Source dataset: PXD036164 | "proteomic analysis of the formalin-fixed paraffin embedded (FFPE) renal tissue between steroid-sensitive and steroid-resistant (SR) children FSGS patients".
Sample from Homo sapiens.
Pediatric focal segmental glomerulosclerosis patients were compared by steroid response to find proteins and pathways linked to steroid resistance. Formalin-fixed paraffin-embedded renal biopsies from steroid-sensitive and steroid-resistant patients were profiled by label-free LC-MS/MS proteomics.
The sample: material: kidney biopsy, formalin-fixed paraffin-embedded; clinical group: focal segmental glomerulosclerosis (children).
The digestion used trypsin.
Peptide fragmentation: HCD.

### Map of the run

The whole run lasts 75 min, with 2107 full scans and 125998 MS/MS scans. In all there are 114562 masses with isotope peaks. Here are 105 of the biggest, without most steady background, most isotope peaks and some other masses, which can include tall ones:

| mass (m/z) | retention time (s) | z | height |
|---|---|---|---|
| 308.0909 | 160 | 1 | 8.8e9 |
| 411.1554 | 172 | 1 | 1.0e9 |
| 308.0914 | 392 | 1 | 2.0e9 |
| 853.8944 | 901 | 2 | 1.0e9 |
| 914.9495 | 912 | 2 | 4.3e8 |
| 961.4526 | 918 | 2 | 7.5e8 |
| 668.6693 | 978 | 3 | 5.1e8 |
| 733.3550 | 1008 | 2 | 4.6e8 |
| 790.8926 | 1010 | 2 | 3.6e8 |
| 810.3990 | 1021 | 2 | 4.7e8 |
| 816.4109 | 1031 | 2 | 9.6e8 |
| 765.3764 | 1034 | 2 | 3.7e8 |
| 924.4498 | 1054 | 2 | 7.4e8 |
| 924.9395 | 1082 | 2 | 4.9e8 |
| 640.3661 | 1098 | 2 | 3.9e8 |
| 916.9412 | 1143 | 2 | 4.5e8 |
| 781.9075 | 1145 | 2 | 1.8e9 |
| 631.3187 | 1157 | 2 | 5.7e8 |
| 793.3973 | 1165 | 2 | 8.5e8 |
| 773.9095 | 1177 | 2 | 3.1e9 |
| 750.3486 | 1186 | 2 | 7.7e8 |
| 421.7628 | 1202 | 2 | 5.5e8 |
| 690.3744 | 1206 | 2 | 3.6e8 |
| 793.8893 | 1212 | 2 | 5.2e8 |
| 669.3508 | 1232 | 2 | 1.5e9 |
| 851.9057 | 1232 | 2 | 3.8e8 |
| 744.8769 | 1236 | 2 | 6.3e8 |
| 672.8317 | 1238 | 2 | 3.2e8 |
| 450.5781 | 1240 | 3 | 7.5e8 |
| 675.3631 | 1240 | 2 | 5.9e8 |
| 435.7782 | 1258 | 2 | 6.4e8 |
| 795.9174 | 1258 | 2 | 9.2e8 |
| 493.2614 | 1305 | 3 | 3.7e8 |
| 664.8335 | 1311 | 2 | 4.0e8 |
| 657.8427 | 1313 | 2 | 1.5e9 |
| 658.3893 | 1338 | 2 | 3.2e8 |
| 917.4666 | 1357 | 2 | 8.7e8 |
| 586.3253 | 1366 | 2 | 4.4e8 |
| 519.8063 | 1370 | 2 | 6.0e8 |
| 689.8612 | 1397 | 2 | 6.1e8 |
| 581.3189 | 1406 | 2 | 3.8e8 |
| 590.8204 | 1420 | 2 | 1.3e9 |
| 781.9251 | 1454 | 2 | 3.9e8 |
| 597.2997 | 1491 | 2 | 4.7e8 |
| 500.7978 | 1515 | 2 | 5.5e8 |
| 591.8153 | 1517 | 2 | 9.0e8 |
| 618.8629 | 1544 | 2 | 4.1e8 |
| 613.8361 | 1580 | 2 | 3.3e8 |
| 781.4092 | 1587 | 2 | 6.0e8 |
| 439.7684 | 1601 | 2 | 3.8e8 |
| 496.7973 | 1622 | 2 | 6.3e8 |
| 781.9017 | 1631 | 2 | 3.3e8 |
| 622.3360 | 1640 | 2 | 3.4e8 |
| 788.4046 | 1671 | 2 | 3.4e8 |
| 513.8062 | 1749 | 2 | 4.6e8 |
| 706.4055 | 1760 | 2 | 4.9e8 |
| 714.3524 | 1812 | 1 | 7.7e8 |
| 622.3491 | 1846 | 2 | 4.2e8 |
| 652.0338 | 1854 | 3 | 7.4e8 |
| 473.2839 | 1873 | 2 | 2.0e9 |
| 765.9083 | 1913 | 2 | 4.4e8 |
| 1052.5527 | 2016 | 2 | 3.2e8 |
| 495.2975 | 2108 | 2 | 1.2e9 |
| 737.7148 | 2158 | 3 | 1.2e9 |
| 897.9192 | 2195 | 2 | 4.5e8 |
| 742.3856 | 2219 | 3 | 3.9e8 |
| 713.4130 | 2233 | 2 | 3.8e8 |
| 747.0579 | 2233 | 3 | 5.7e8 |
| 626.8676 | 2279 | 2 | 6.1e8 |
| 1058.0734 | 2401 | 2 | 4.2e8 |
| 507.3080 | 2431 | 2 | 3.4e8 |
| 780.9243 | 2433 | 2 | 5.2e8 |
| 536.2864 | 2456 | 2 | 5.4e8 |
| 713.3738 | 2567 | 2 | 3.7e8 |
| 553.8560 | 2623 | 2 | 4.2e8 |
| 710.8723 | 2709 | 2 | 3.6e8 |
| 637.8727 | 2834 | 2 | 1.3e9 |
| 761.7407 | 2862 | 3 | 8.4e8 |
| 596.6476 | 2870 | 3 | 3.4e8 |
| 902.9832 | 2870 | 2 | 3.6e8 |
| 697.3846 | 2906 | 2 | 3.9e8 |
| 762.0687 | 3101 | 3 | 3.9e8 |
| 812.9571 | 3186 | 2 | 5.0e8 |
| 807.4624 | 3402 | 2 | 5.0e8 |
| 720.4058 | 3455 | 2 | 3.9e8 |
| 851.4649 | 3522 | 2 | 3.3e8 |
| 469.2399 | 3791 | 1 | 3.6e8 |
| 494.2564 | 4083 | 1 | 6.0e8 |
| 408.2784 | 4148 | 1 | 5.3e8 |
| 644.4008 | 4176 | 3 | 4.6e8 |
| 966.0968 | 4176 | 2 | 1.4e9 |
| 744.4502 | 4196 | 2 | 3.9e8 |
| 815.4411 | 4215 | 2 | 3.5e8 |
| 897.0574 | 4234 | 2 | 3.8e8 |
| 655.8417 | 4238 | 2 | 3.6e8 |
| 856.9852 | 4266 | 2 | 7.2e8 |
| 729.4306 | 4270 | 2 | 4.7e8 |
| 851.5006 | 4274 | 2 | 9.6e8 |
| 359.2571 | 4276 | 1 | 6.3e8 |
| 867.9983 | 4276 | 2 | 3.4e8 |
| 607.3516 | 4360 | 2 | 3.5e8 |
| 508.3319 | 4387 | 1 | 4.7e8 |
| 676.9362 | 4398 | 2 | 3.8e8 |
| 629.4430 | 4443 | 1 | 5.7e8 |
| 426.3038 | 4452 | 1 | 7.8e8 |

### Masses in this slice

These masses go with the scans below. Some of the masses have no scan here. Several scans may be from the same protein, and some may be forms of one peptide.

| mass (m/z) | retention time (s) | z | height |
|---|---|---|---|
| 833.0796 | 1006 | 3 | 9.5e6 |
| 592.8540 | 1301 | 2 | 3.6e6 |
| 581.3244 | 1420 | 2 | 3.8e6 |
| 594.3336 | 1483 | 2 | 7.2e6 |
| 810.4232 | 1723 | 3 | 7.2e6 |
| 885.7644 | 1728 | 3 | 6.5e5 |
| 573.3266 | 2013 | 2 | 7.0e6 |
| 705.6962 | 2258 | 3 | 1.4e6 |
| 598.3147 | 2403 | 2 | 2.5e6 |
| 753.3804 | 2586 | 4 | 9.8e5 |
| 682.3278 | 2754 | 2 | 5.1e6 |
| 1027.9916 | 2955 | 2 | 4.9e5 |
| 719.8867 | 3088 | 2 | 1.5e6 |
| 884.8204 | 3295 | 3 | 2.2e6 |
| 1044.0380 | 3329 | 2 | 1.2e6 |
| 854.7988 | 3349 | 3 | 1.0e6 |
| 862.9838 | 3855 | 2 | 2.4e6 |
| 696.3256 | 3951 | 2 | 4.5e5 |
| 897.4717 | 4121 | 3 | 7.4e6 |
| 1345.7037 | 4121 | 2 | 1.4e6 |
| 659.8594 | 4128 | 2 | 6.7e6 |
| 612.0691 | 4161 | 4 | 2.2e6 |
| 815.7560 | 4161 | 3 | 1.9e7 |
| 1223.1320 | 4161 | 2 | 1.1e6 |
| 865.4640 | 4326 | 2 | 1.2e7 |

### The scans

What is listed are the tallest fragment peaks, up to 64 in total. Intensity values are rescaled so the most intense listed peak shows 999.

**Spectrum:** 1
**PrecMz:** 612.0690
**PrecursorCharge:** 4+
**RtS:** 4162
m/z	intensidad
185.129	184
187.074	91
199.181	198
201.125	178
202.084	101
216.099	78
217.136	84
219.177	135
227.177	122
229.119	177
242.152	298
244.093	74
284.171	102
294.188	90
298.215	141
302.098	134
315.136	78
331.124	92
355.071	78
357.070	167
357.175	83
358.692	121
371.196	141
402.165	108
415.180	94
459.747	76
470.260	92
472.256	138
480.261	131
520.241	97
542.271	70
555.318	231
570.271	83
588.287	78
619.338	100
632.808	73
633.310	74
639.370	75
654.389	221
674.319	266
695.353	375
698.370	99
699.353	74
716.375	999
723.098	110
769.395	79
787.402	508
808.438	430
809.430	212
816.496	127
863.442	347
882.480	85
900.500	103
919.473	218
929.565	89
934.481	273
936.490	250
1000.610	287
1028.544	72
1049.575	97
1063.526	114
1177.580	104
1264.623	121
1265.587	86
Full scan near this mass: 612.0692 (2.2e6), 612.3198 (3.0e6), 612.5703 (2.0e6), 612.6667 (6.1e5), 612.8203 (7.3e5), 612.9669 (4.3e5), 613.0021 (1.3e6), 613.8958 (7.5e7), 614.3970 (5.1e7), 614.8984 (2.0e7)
Best candidate: AILQEVLDADLSNEAFPFSTHK
Match confidence: 0.99
Peak labels:
716.375	y(6)
863.442	y(7)
934.481	y(8)
936.490	b(9)-NH3
555.318	b(5)
654.389	b(6)
185.129	b(2)
371.196	int(LQE)
298.215	b(3)
472.256	y(4)
302.098	int(DAD)
358.692	y(6)++
1264.623	y(11)
1063.526	y(9)
402.165	int(SNEA)
1177.580	y(10)
284.171	y(2)
698.370	y(6)-H2O
331.124	int(SNE)
882.480	b(8)
570.271	int(PFSTH)
699.353	y(6)-NH3
633.310	y(11)++ isotope
632.808	y(11)++

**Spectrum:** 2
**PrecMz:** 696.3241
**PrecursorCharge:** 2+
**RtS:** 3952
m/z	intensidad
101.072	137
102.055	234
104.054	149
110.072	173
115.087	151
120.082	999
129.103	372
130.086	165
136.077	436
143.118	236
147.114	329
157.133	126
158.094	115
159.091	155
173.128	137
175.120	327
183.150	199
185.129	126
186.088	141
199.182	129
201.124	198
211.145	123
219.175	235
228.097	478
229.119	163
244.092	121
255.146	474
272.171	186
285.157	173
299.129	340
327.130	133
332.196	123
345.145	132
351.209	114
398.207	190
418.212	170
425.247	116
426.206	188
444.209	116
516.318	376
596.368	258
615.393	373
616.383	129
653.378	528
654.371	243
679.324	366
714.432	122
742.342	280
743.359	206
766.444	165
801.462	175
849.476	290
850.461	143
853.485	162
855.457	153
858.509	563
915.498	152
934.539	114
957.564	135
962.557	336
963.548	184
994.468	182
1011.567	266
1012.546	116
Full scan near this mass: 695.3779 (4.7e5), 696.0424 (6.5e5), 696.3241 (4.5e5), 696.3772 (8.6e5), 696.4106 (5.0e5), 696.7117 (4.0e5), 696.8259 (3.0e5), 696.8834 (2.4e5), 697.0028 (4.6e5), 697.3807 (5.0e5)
Best candidate: no peptide assigned

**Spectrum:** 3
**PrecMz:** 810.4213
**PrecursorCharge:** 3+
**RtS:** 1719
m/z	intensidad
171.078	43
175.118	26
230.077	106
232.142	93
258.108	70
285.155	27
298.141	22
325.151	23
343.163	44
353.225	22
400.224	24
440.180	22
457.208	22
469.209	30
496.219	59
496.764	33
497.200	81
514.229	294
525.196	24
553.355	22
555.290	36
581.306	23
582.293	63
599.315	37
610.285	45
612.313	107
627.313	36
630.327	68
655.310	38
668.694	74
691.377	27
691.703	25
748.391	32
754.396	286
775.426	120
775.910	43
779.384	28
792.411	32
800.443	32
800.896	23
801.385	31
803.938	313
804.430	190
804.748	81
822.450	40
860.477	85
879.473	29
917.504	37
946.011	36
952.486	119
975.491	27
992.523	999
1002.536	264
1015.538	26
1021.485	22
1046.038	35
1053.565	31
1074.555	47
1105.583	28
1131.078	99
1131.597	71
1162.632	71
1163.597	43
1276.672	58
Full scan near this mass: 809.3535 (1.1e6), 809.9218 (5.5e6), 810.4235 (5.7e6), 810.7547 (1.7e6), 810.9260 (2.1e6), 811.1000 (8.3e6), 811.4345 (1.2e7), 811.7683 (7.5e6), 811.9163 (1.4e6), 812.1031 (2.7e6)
Best candidate: QLFHPE(me)QLITGKEDAANNYAR
Match confidence: 0.20
Alternatives: QLFHPEQLITGK(me)EDAANNYAR (confidence 0.10)
Localization is not certain.
Peak labels (top candidate):
952.486	y(17)++
804.748	parent-NH3+++
655.310	y(12)++
748.391	b(6)-H2O
779.384	y(7)
175.118	y(1)

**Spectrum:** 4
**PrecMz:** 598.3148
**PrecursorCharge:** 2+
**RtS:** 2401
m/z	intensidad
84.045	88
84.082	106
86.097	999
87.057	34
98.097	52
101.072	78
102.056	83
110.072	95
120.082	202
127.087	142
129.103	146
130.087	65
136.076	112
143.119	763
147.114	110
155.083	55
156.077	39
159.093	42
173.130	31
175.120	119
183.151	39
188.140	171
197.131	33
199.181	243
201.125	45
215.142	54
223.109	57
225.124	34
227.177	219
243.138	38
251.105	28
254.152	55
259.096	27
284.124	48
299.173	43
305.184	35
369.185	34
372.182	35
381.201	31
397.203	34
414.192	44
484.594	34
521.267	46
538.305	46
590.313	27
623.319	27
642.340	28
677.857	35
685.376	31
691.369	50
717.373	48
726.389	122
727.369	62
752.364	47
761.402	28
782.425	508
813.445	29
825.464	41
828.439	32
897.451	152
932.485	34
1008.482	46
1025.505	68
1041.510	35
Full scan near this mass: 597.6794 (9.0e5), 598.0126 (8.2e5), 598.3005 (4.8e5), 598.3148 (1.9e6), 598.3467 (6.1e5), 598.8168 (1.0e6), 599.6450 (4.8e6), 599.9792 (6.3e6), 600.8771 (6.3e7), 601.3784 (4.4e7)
Best candidate: (cam)-LQDPFSLYR
Match confidence: 0.90
Peak labels:
86.097	Imm-L/I
143.119	a(1)
782.425	y(6)
120.082	Imm-F
897.451	y(7)
175.120	y(1)
136.076	Imm-Y
84.045	Imm-Q-NH3
101.072	Imm-Q
1025.505	y(8)
521.267	y(4)-NH3
538.305	y(4)
1008.482	y(8)-NH3
201.125	int(SL)
414.192	b(3)
299.173	b(2)
173.130	int(SL-CO)
685.376	y(5)

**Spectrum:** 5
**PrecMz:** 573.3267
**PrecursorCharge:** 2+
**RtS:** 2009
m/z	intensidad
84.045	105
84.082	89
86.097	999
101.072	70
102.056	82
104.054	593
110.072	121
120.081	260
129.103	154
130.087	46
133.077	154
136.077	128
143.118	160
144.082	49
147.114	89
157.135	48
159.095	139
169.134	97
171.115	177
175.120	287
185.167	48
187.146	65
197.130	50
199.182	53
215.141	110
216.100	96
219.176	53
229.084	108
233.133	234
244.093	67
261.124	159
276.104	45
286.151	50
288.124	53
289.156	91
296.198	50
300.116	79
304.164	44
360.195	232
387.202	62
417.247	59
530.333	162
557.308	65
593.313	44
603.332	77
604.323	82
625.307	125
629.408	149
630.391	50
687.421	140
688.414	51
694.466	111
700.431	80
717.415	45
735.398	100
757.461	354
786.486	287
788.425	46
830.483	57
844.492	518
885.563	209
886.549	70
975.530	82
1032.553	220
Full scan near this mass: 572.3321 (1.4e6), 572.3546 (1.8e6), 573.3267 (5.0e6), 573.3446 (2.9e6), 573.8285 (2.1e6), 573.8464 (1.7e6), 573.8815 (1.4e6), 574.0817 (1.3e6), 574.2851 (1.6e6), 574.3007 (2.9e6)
Best candidate: LGMSGAVLLER
Match confidence: 0.99
Peak labels:
86.097	Imm-L/I
104.054	Imm-M
844.492	y(8)
757.461	y(7)
175.120	y(1)
1032.553	y(10)
171.115	b(2)
530.333	y(4)
143.118	a(2)
629.408	y(5)
84.045	Imm-E-H2O
216.100	int(SGA)
102.056	Imm-E
975.530	y(9)
700.431	y(6)
417.247	y(3)
286.151	y(2)-H2O
276.104	int(GMS)
304.164	y(2)

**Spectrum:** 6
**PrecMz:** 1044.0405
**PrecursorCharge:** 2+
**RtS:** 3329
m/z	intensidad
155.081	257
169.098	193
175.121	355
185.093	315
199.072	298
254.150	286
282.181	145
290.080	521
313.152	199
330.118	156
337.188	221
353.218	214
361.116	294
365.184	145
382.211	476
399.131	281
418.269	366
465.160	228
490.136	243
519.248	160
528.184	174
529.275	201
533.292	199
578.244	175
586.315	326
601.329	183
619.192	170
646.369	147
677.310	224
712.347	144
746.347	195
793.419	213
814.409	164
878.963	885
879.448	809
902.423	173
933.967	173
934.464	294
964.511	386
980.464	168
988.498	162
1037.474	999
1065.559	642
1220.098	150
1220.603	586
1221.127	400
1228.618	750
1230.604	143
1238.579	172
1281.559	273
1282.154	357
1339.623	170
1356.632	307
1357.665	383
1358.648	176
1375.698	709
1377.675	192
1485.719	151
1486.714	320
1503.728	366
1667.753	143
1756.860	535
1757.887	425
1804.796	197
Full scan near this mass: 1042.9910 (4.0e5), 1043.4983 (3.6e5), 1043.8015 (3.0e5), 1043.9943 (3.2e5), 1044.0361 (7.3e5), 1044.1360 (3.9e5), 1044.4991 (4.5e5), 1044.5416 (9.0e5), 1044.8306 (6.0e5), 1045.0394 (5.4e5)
Best candidate: TTQPGVQFYTGNFLDGTLK
Match confidence: 0.99
Peak labels:
878.963	y(16)++
1228.618	y(11)
1375.698	y(12)
1065.559	y(10)
1756.860	y(16)
382.211	int(QPGV)
964.511	y(9)
1357.665	y(12)-H2O
1503.728	y(13)
418.269	y(4)
1486.714	y(13)-NH3
185.093	b(2)-H2O
934.464	y(17)-NH3++
254.150	int(PGV)
529.275	int(PGVQF)
533.292	y(5)
313.152	b(3)-H2O
1358.648	y(12)-NH3
933.967	y(17)-H2O++
1485.719	y(13)-H2O
646.369	y(6)

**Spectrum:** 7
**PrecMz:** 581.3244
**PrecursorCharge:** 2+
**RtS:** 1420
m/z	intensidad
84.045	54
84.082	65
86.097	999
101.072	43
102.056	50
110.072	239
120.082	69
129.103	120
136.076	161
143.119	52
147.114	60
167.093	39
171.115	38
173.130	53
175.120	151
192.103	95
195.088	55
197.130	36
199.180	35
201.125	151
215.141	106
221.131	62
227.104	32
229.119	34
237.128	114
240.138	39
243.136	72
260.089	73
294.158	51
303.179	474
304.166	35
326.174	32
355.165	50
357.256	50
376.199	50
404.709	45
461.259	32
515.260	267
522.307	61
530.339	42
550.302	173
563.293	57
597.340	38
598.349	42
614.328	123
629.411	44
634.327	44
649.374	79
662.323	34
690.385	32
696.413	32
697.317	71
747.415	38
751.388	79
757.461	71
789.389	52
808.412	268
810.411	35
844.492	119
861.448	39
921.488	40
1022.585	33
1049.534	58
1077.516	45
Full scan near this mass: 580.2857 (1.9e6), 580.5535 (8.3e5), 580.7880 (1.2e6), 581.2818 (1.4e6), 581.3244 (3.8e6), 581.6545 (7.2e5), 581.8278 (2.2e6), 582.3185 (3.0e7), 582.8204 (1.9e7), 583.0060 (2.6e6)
Relative to scan 5, this peptide measures about 16.00 Da heavier. Recurring here: scan 5's b(2), y(1), y(2), y(4), y(5), y(7) and y(8).
Best candidate: LGM(ox)SGAVLLER
Match confidence: 0.99
Peak labels:
86.097	Imm-L/I
175.120	y(1)
844.492	y(8)
757.461	y(7)
84.045	Imm-E-H2O
143.119	a(2)
102.056	Imm-E
629.411	y(5)
530.339	y(4)
171.115	b(2)
304.166	y(2)

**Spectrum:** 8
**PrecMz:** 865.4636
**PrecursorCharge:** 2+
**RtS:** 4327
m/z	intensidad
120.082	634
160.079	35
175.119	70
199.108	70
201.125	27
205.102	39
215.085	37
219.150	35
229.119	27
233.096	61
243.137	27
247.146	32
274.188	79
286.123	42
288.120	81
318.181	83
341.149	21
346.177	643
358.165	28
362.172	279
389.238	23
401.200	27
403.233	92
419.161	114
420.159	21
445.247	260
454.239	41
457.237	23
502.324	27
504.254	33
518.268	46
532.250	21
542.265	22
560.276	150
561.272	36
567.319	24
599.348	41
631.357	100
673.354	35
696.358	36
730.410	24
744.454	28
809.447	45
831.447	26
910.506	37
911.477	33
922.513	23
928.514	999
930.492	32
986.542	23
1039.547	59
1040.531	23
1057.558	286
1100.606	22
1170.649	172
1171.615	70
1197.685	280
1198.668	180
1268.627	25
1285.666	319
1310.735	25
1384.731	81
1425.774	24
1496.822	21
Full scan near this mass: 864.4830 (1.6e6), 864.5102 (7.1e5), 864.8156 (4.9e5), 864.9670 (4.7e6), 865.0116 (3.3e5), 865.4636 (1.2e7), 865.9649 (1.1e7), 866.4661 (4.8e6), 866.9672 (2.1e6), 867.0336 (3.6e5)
Best candidate: (fo)-AVFVDLEPTVIDEVR
Match confidence: 0.90
Peak labels:
928.514	y(8)
346.177	b(3)
120.082	Imm-F
1285.666	y(11)
1057.558	y(9)
362.172	int(FVD)
445.247	b(4)
1170.649	y(10)
560.276	b(5)
403.233	y(3)
318.181	a(3)
1384.731	y(12)
274.188	y(2)
175.119	y(1)
199.108	b(2)
1039.547	y(9)-H2O
910.506	y(8)-H2O
673.354	b(6)
219.150	int(VF-CO)
911.477	y(8)-NH3
247.146	int(VF)
358.165	int(DLE)
201.125	int(TV)
229.119	int(DL)
243.137	int(LE)
1268.627	y(11)-NH3
730.410	y(6)
1040.531	y(9)-NH3
542.265	b(5)-H2O

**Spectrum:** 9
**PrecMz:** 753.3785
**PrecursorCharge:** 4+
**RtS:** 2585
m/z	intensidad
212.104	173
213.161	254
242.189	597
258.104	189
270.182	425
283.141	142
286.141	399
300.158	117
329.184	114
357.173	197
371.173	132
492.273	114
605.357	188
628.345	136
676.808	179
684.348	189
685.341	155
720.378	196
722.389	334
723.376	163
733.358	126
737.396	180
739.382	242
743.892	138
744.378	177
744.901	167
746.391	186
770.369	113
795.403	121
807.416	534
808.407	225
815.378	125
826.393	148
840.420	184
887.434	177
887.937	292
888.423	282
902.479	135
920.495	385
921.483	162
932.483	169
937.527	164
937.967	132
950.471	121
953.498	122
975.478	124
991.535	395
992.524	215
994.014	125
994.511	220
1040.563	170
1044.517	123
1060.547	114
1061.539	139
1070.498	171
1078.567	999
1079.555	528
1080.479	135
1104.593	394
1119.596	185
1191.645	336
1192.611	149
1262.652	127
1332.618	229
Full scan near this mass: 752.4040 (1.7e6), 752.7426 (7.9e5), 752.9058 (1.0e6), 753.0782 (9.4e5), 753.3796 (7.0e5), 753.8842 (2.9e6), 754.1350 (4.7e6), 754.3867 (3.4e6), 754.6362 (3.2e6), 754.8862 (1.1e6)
Best candidate: VAGVETQHGSIQTPC(cam)VVNC(cam)AGVWASAVGR
Match confidence: 0.60
Peak labels:
1079.555	b(11)
746.391	y(7)
723.376	y(14)++
685.341	b(7)
1061.539	b(11)-H2O
902.479	y(9)
Probable co-eluting peptide: VADALTNAVAHVDDM(ox)PNALSALSDLHAHK (4+), giving b(3) 286.141, b(4) 357.173, y(6) 720.378, y(8) 920.495, y(10) 1078.567, y(11) 1191.645

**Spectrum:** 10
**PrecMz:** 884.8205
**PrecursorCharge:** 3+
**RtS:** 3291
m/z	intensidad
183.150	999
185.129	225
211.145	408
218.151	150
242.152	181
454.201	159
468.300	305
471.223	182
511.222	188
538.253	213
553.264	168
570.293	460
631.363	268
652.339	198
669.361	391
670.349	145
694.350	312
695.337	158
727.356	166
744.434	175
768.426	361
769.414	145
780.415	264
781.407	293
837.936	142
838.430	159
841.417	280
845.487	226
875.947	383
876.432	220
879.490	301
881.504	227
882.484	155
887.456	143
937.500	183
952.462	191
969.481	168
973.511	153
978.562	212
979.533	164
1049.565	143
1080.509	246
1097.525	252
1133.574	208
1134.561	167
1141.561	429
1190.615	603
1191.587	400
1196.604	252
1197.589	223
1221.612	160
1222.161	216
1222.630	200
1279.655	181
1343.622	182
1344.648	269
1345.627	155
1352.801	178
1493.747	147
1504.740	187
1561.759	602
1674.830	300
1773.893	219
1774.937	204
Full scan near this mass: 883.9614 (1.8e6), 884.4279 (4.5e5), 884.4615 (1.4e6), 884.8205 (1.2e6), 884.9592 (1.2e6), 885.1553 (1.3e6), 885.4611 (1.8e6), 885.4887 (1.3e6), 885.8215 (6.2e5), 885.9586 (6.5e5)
Best candidate: PLPSTANVVVIGGGSLGC(cam)QTLYHLAK
Match confidence: 0.99
Peak labels:
183.150	a(2)
1190.615	y(10)
1561.759	y(15)
211.145	b(2)
468.300	y(4)
879.490	b(9)
781.407	y(15)++
631.363	y(5)
780.415	b(8)
845.487	y(7)
978.562	b(10)
1133.574	y(9)
652.339	y(11)++
1504.740	y(14)
471.223	int(PSTAN)
744.434	y(6)
218.151	y(2)
887.456	y(17)++
837.936	y(16)++

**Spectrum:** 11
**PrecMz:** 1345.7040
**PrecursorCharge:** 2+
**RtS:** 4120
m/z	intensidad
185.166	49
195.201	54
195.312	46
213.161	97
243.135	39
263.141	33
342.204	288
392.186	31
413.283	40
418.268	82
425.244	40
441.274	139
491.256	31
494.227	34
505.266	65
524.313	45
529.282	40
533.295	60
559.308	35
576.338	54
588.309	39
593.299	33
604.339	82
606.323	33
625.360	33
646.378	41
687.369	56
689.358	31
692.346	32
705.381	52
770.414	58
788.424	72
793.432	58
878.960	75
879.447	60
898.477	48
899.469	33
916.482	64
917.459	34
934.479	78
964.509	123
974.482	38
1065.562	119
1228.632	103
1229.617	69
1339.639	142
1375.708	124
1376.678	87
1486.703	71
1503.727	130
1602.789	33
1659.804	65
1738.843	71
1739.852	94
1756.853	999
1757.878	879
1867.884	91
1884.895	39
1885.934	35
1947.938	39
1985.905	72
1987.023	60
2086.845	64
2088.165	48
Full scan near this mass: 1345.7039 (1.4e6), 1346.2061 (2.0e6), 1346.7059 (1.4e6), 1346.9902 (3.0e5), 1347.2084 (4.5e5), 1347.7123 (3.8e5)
Against scan 6, this peptide measures about 603.33 Da heavier. The peaks in common include scan 6's y(5), y(6), y(9), y(10), y(11), y(12), y(13) and y(16)++.
Best candidate: VLEVYTTQPGVQFYTGNFLDGTLK
Match confidence: 0.99
Peak labels:
342.204	b(3)
441.274	b(4)
1503.727	y(13)
1375.708	y(12)
964.509	y(9)
1065.562	y(10)
1228.632	y(11)
213.161	b(2)
1739.852	y(16)-NH3
604.339	b(5)
418.268	y(4)
934.479	b(8)
878.960	y(16)++
788.424	b(7)-H2O
1486.703	y(13)-NH3
505.266	int(LEVY)
916.482	b(8)-H2O
533.295	y(5)
793.432	y(7)
687.369	b(6)-H2O
576.338	a(5)
705.381	b(6)
185.166	a(2)
646.378	y(6)
529.282	int(PGVQF)
494.227	int(YTTQ)
917.459	b(8)-NH3
1602.789	y(14)
692.346	int(PGVQFY)
392.186	int(EVY)

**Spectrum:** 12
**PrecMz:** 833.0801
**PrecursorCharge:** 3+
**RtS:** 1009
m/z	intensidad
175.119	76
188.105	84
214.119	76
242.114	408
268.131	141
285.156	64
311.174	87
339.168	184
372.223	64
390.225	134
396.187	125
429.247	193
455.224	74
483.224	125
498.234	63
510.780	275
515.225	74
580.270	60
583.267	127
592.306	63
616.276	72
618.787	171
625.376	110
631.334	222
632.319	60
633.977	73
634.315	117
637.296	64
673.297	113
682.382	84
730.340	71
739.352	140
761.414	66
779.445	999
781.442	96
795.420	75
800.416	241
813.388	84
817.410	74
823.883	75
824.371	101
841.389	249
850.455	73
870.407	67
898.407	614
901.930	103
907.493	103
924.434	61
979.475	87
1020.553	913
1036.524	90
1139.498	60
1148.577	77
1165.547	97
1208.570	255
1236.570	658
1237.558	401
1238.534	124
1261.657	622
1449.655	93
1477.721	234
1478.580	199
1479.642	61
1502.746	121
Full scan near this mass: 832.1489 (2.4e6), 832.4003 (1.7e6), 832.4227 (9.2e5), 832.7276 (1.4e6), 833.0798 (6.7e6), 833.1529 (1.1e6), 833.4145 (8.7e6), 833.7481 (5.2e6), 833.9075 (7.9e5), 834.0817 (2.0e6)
Best candidate: none found

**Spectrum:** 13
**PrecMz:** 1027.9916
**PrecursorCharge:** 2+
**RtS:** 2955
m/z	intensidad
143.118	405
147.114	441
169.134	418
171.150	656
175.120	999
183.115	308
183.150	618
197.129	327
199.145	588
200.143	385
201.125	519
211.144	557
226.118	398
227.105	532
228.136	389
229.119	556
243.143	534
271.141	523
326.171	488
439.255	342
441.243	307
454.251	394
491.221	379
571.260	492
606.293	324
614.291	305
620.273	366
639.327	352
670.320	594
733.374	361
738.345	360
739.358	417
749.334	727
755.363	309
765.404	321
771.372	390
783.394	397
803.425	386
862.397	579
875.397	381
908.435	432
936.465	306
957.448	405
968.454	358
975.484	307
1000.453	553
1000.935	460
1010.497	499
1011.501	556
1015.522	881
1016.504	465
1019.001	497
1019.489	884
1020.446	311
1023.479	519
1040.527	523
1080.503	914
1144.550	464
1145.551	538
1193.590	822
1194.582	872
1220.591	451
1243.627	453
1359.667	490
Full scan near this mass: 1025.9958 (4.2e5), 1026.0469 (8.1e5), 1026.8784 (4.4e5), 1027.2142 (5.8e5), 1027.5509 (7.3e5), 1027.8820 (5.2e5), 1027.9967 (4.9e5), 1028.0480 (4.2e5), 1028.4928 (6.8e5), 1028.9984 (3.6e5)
Best candidate: unassigned

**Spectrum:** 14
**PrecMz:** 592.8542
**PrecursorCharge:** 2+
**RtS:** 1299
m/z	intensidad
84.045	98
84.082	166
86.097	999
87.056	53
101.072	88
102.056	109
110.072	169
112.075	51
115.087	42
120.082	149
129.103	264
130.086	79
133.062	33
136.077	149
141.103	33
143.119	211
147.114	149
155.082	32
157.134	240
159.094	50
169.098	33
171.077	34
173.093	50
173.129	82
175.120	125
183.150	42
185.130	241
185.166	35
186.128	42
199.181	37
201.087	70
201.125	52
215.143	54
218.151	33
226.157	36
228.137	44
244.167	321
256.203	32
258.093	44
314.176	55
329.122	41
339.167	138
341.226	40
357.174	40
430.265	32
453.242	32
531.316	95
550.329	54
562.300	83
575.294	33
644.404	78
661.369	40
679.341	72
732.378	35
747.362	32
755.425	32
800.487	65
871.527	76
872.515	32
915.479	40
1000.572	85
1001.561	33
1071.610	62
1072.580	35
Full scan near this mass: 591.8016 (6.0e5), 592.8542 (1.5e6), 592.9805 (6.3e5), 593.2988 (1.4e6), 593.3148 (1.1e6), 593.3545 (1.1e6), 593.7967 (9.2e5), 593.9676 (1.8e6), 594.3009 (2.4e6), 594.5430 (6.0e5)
Best candidate: IAEAK(fo)LTSVPK
Match confidence: 0.90
Peak labels:
86.097	Imm-L/I
244.167	y(2)
129.103	y(1)-H2O
185.130	b(2)
157.134	a(2)
84.082	Imm-K-NH3
147.114	y(1)
102.056	Imm-E
84.045	Imm-E-H2O
531.316	y(5)
1000.572	y(9)
130.086	y(1)-NH3
644.404	y(6)
871.527	y(8)
201.087	int(AE)
800.487	y(7)
1071.610	y(10)
314.176	b(3)
173.093	int(AE-CO)
228.137	int(AK(fo))
226.157	y(2)-H2O
430.265	y(4)
755.425	b(7)

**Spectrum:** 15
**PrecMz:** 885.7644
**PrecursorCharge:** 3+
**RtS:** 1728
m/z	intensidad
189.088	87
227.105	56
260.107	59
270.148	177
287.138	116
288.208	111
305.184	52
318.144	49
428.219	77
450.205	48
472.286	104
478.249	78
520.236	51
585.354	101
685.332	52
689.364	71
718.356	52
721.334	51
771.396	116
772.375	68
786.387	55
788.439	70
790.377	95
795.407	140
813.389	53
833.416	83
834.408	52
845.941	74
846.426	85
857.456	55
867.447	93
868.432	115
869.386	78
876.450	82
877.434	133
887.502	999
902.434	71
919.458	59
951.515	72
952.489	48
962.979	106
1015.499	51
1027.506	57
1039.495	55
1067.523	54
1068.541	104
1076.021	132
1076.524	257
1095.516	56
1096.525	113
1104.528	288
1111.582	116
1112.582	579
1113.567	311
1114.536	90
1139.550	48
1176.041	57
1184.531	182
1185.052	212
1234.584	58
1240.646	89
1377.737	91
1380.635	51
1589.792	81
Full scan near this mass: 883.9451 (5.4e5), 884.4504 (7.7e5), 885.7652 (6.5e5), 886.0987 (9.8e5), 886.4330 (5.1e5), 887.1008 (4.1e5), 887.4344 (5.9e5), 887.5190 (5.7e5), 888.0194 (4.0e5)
Best candidate: STVC(cam)GPESFTPDHKPLMGEAPELR
Match confidence: 0.99
Peak labels:
1112.582	y(10)
1104.528	y(20)++
1076.524	y(19)++ isotope
1184.531	b(22)++
270.148	b(3)-H2O
795.407	y(14)++
1076.021	y(19)++
771.396	y(7)
288.208	y(2)
962.979	y(17)++
1377.737	y(12)
189.088	b(2)
1589.792	y(14)
845.941	y(15)++
902.434	y(8)
689.364	y(12)++
919.458	y(16)++
1176.041	b(22)-NH3++
1027.506	y(18)++
1095.516	y(20)-H2O++
1067.523	y(19)-NH3++

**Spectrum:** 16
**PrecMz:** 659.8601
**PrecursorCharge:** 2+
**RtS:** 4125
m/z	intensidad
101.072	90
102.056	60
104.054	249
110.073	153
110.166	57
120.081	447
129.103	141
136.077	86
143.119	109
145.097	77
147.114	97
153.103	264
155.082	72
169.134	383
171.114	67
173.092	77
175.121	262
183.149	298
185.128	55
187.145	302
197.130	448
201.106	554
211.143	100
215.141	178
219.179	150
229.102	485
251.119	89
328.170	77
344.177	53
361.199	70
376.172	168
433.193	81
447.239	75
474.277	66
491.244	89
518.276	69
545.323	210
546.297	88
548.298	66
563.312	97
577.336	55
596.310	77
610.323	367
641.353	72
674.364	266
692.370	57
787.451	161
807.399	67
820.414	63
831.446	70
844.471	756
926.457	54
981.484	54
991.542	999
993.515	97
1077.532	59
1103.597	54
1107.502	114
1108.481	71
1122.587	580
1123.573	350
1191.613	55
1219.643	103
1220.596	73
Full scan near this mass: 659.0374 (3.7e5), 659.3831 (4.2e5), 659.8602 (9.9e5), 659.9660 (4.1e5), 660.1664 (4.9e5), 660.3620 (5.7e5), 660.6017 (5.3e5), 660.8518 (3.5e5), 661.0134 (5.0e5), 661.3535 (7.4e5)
Best candidate: VPMFGLEAIWR
Match confidence: 0.99
Peak labels:
991.542	y(8)
844.471	y(7)
1122.587	y(9)
201.106	int(PM-CO)
229.102	int(PM)
197.130	b(2)
120.081	Imm-F
169.134	a(2)
610.323	y(10)++
674.364	y(5)
175.121	y(1)
104.054	Imm-M
545.323	y(4)
376.172	int(PMF)
787.451	y(6)
143.119	int(GL-CO)
1219.643	y(10)
433.193	int(PMFG)
328.170	b(3)
361.199	y(2)
171.114	int(GL)
474.277	y(3)
102.056	Imm-E
185.128	int(AI)
344.177	y(2)-NH3

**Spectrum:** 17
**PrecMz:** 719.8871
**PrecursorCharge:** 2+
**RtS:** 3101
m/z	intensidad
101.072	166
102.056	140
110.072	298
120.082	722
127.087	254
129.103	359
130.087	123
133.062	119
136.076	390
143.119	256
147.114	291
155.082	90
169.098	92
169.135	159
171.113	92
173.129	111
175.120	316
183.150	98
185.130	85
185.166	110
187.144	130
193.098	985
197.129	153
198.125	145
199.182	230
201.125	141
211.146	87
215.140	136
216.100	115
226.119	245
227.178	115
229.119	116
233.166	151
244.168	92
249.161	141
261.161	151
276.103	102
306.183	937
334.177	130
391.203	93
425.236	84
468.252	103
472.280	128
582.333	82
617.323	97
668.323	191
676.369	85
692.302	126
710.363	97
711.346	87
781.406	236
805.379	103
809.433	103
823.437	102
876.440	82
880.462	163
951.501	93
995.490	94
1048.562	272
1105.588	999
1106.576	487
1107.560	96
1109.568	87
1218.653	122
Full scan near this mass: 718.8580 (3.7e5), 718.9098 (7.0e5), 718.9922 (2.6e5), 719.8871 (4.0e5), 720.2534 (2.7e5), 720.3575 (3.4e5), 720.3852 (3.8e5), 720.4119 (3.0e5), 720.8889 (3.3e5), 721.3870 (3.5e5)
Best candidate: (cam)-YLGPAVLMQAYR
Match confidence: 0.80
Peak labels:
1105.588	y(10)
193.098	a(1)
306.183	a(2)
136.076	Imm-Y
175.120	y(1)
1048.562	y(9)
226.119	int(GPA)
781.406	y(6)
668.323	y(5)
101.072	Imm-Q
880.462	y(7)
334.177	b(2)
1218.653	y(11)
391.203	b(3)
951.501	y(8)

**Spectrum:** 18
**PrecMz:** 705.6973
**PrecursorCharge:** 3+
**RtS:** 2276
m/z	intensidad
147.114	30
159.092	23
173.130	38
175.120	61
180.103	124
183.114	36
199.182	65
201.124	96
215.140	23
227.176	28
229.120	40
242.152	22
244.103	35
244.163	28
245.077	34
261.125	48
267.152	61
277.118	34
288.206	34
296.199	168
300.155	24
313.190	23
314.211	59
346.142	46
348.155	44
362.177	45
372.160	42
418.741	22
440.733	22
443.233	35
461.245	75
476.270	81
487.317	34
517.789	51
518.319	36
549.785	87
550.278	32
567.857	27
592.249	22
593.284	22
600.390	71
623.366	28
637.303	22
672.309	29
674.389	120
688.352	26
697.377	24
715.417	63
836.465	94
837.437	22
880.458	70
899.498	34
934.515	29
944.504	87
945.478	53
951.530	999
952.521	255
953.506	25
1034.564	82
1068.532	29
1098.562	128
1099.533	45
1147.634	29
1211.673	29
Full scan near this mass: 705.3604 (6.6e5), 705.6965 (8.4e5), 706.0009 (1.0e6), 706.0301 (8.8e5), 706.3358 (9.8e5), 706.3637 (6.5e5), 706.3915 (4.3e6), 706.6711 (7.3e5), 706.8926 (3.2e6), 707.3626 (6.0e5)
Best candidate: LLADEYTFAFPPHHDTIK
Match confidence: 0.60
Peak labels:
944.504	y(8)
476.270	y(4)
199.182	a(2)
147.114	y(1)
227.176	b(2)

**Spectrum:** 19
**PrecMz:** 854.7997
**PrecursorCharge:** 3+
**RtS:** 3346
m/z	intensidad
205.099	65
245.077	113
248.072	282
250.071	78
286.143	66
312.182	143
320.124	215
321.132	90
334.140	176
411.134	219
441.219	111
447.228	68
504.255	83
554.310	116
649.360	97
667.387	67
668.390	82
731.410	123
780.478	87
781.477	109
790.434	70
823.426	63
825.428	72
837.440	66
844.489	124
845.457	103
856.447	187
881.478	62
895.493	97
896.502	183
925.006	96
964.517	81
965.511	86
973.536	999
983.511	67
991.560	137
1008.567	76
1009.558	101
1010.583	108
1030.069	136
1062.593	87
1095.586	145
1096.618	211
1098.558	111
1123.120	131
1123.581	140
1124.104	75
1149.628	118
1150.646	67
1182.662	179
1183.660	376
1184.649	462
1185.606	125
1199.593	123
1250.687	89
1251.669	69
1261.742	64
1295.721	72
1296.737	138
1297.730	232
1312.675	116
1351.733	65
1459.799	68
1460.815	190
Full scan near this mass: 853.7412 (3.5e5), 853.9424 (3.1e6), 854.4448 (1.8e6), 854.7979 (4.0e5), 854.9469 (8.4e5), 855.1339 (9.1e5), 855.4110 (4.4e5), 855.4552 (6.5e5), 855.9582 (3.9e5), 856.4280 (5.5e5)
Best candidate: AVFGELPSGGGTVEK(me)FQLQSDLLR
Match confidence: 0.35
Peak labels:
973.536	y(18)++
334.140	int(FGE)
1030.069	y(19)++
1123.120	y(21)++
1185.606	b(23)-H2O++
844.489	y(7)
731.410	y(6)
925.006	y(17)++
504.255	b(5)
964.517	y(18)-H2O++
447.228	int(FGEL)
1261.742	y(10)
881.478	y(16)++

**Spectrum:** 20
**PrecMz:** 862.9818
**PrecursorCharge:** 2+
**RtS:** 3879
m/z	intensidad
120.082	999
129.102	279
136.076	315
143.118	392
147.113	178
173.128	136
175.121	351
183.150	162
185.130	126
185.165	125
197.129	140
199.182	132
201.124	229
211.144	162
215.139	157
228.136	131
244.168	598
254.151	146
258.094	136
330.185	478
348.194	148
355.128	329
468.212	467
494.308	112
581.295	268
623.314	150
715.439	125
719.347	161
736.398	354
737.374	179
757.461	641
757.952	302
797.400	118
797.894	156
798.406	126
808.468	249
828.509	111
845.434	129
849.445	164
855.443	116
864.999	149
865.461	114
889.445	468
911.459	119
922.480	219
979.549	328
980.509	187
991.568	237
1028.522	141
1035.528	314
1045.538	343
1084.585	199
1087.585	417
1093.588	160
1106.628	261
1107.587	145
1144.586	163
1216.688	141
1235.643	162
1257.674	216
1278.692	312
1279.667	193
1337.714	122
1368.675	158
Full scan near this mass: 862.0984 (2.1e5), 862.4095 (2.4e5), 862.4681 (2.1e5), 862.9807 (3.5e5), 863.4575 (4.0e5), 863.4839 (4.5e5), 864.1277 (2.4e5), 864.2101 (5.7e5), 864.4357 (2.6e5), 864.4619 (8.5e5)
Best candidate: LSFVGELGWELHIPK
Match confidence: 0.99
Peak labels:
120.082	Imm-F
244.168	y(2)
330.185	b(3)-H2O
979.549	y(8)
1278.692	y(11)
129.102	y(1)-H2O
201.124	b(2)
147.113	y(1)
1368.675	b(12)
348.194	b(3)
173.128	a(2)
494.308	y(4)

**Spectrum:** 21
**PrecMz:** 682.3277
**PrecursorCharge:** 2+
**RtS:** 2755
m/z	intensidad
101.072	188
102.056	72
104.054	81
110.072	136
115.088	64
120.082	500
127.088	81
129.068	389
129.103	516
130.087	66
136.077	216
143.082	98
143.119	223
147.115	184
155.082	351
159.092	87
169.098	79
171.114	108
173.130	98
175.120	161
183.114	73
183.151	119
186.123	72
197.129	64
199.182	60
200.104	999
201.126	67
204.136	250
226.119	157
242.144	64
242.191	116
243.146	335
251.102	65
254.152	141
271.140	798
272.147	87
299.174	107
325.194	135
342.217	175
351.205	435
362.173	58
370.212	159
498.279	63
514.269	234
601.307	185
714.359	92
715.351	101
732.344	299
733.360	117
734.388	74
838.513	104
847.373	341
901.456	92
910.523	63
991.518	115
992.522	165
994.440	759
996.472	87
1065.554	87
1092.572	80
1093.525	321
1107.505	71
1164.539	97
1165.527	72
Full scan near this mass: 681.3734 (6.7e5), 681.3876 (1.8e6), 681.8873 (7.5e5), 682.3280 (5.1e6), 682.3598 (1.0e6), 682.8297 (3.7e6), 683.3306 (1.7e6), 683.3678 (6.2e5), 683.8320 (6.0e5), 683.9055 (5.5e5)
Best candidate: GAAAVFDMSYFGK
Match confidence: 0.99
Peak labels:
200.104	b(3)
271.140	b(4)
994.440	y(8)
129.103	y(1)-H2O
120.082	Imm-F
351.205	y(3)
129.068	b(2)
847.373	y(7)
243.146	a(4)
732.344	y(6)
204.136	y(2)
514.269	y(4)
143.119	int(AV-CO)
136.077	Imm-Y
101.072	a(2)
601.307	y(5)
147.115	y(1)
342.217	a(5)
370.212	b(5)
171.114	int(AV)
143.082	int(AA)
1164.539	y(10)
104.054	Imm-M
186.123	y(2)-H2O
130.087	y(1)-NH3
251.102	int(SY)
115.088	int(AA-CO)
362.173	int(VFD)

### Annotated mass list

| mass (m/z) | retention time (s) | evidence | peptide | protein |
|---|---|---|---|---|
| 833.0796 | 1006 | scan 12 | no label | - |
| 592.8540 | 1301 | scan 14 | IAEAK(fo)LTSVPK | ASPN |
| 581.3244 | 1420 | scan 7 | LGM(ox)SGAVLLER | SARDH |
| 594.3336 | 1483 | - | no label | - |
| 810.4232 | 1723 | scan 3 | QLFHPE(me)QLITGKEDAANNYAR (only a guess) | TUBA1A (or a close relative), if the peptide is right |
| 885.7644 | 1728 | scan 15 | STVC(cam)GPESFTPDHKPLMGEAPELR | SARDH |
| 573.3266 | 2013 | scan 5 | LGMSGAVLLER | SARDH |
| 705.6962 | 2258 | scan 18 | LLADEYTFAFPPHHDTIK (uncertain) | SARDH, if the peptide is right |
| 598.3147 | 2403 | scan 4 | (cam)-LQDPFSLYR | SDHB |
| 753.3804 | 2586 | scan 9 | VAGVETQHGSIQTPC(cam)VVNC(cam)AGVWASAVGR (uncertain) | SARDH, if the peptide is right |
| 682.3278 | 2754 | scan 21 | GAAAVFDMSYFGK | SARDH |
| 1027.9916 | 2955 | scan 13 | no label | - |
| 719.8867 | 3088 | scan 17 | (cam)-YLGPAVLMQAYR (uncertain) | SDHB, if the peptide is right |
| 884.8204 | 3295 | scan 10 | PLPSTANVVVIGGGSLGC(cam)QTLYHLAK | SARDH |
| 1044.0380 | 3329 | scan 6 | TTQPGVQFYTGNFLDGTLK | GALM |
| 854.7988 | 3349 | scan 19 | AVFGELPSGGGTVEK(me)FQLQSDLLR (only a guess) | GALM, if the peptide is right |
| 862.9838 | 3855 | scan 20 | LSFVGELGWELHIPK | SARDH |
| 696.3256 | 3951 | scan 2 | no label | - |
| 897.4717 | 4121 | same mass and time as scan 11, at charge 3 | VLEVYTTQPGVQFYTGNFLDGTLK | GALM |
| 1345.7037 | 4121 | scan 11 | VLEVYTTQPGVQFYTGNFLDGTLK | GALM |
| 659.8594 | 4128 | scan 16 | VPMFGLEAIWR | SARDH |
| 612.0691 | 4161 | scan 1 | AILQEVLDADLSNEAFPFSTHK | SARDH |
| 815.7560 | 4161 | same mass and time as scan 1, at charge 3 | AILQEVLDADLSNEAFPFSTHK | SARDH |
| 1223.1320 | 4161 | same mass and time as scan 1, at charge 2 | AILQEVLDADLSNEAFPFSTHK | SARDH |
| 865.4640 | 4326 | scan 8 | (fo)-AVFVDLEPTVIDEVR | TUBA1A (or a close relative) |

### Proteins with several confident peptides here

- Scans 1, 5, 7, 10, 15, 16, 20 and 21: 7 peptides of Sarcosine dehydrogenase, mitochondrial (SARDH, Q9UL12). These scans cover residues 62-98, 378-401, 566-578, 692-713, 727-741 and 834-844 of its 918 residues. Scans 9 and 18 may belong here too.
- Scans 6 and 11: 2 peptides of Galactose mutarotase (GALM, Q96C23). These scans cover residues 268-291 of its 342 residues. Scan 19 may belong here too.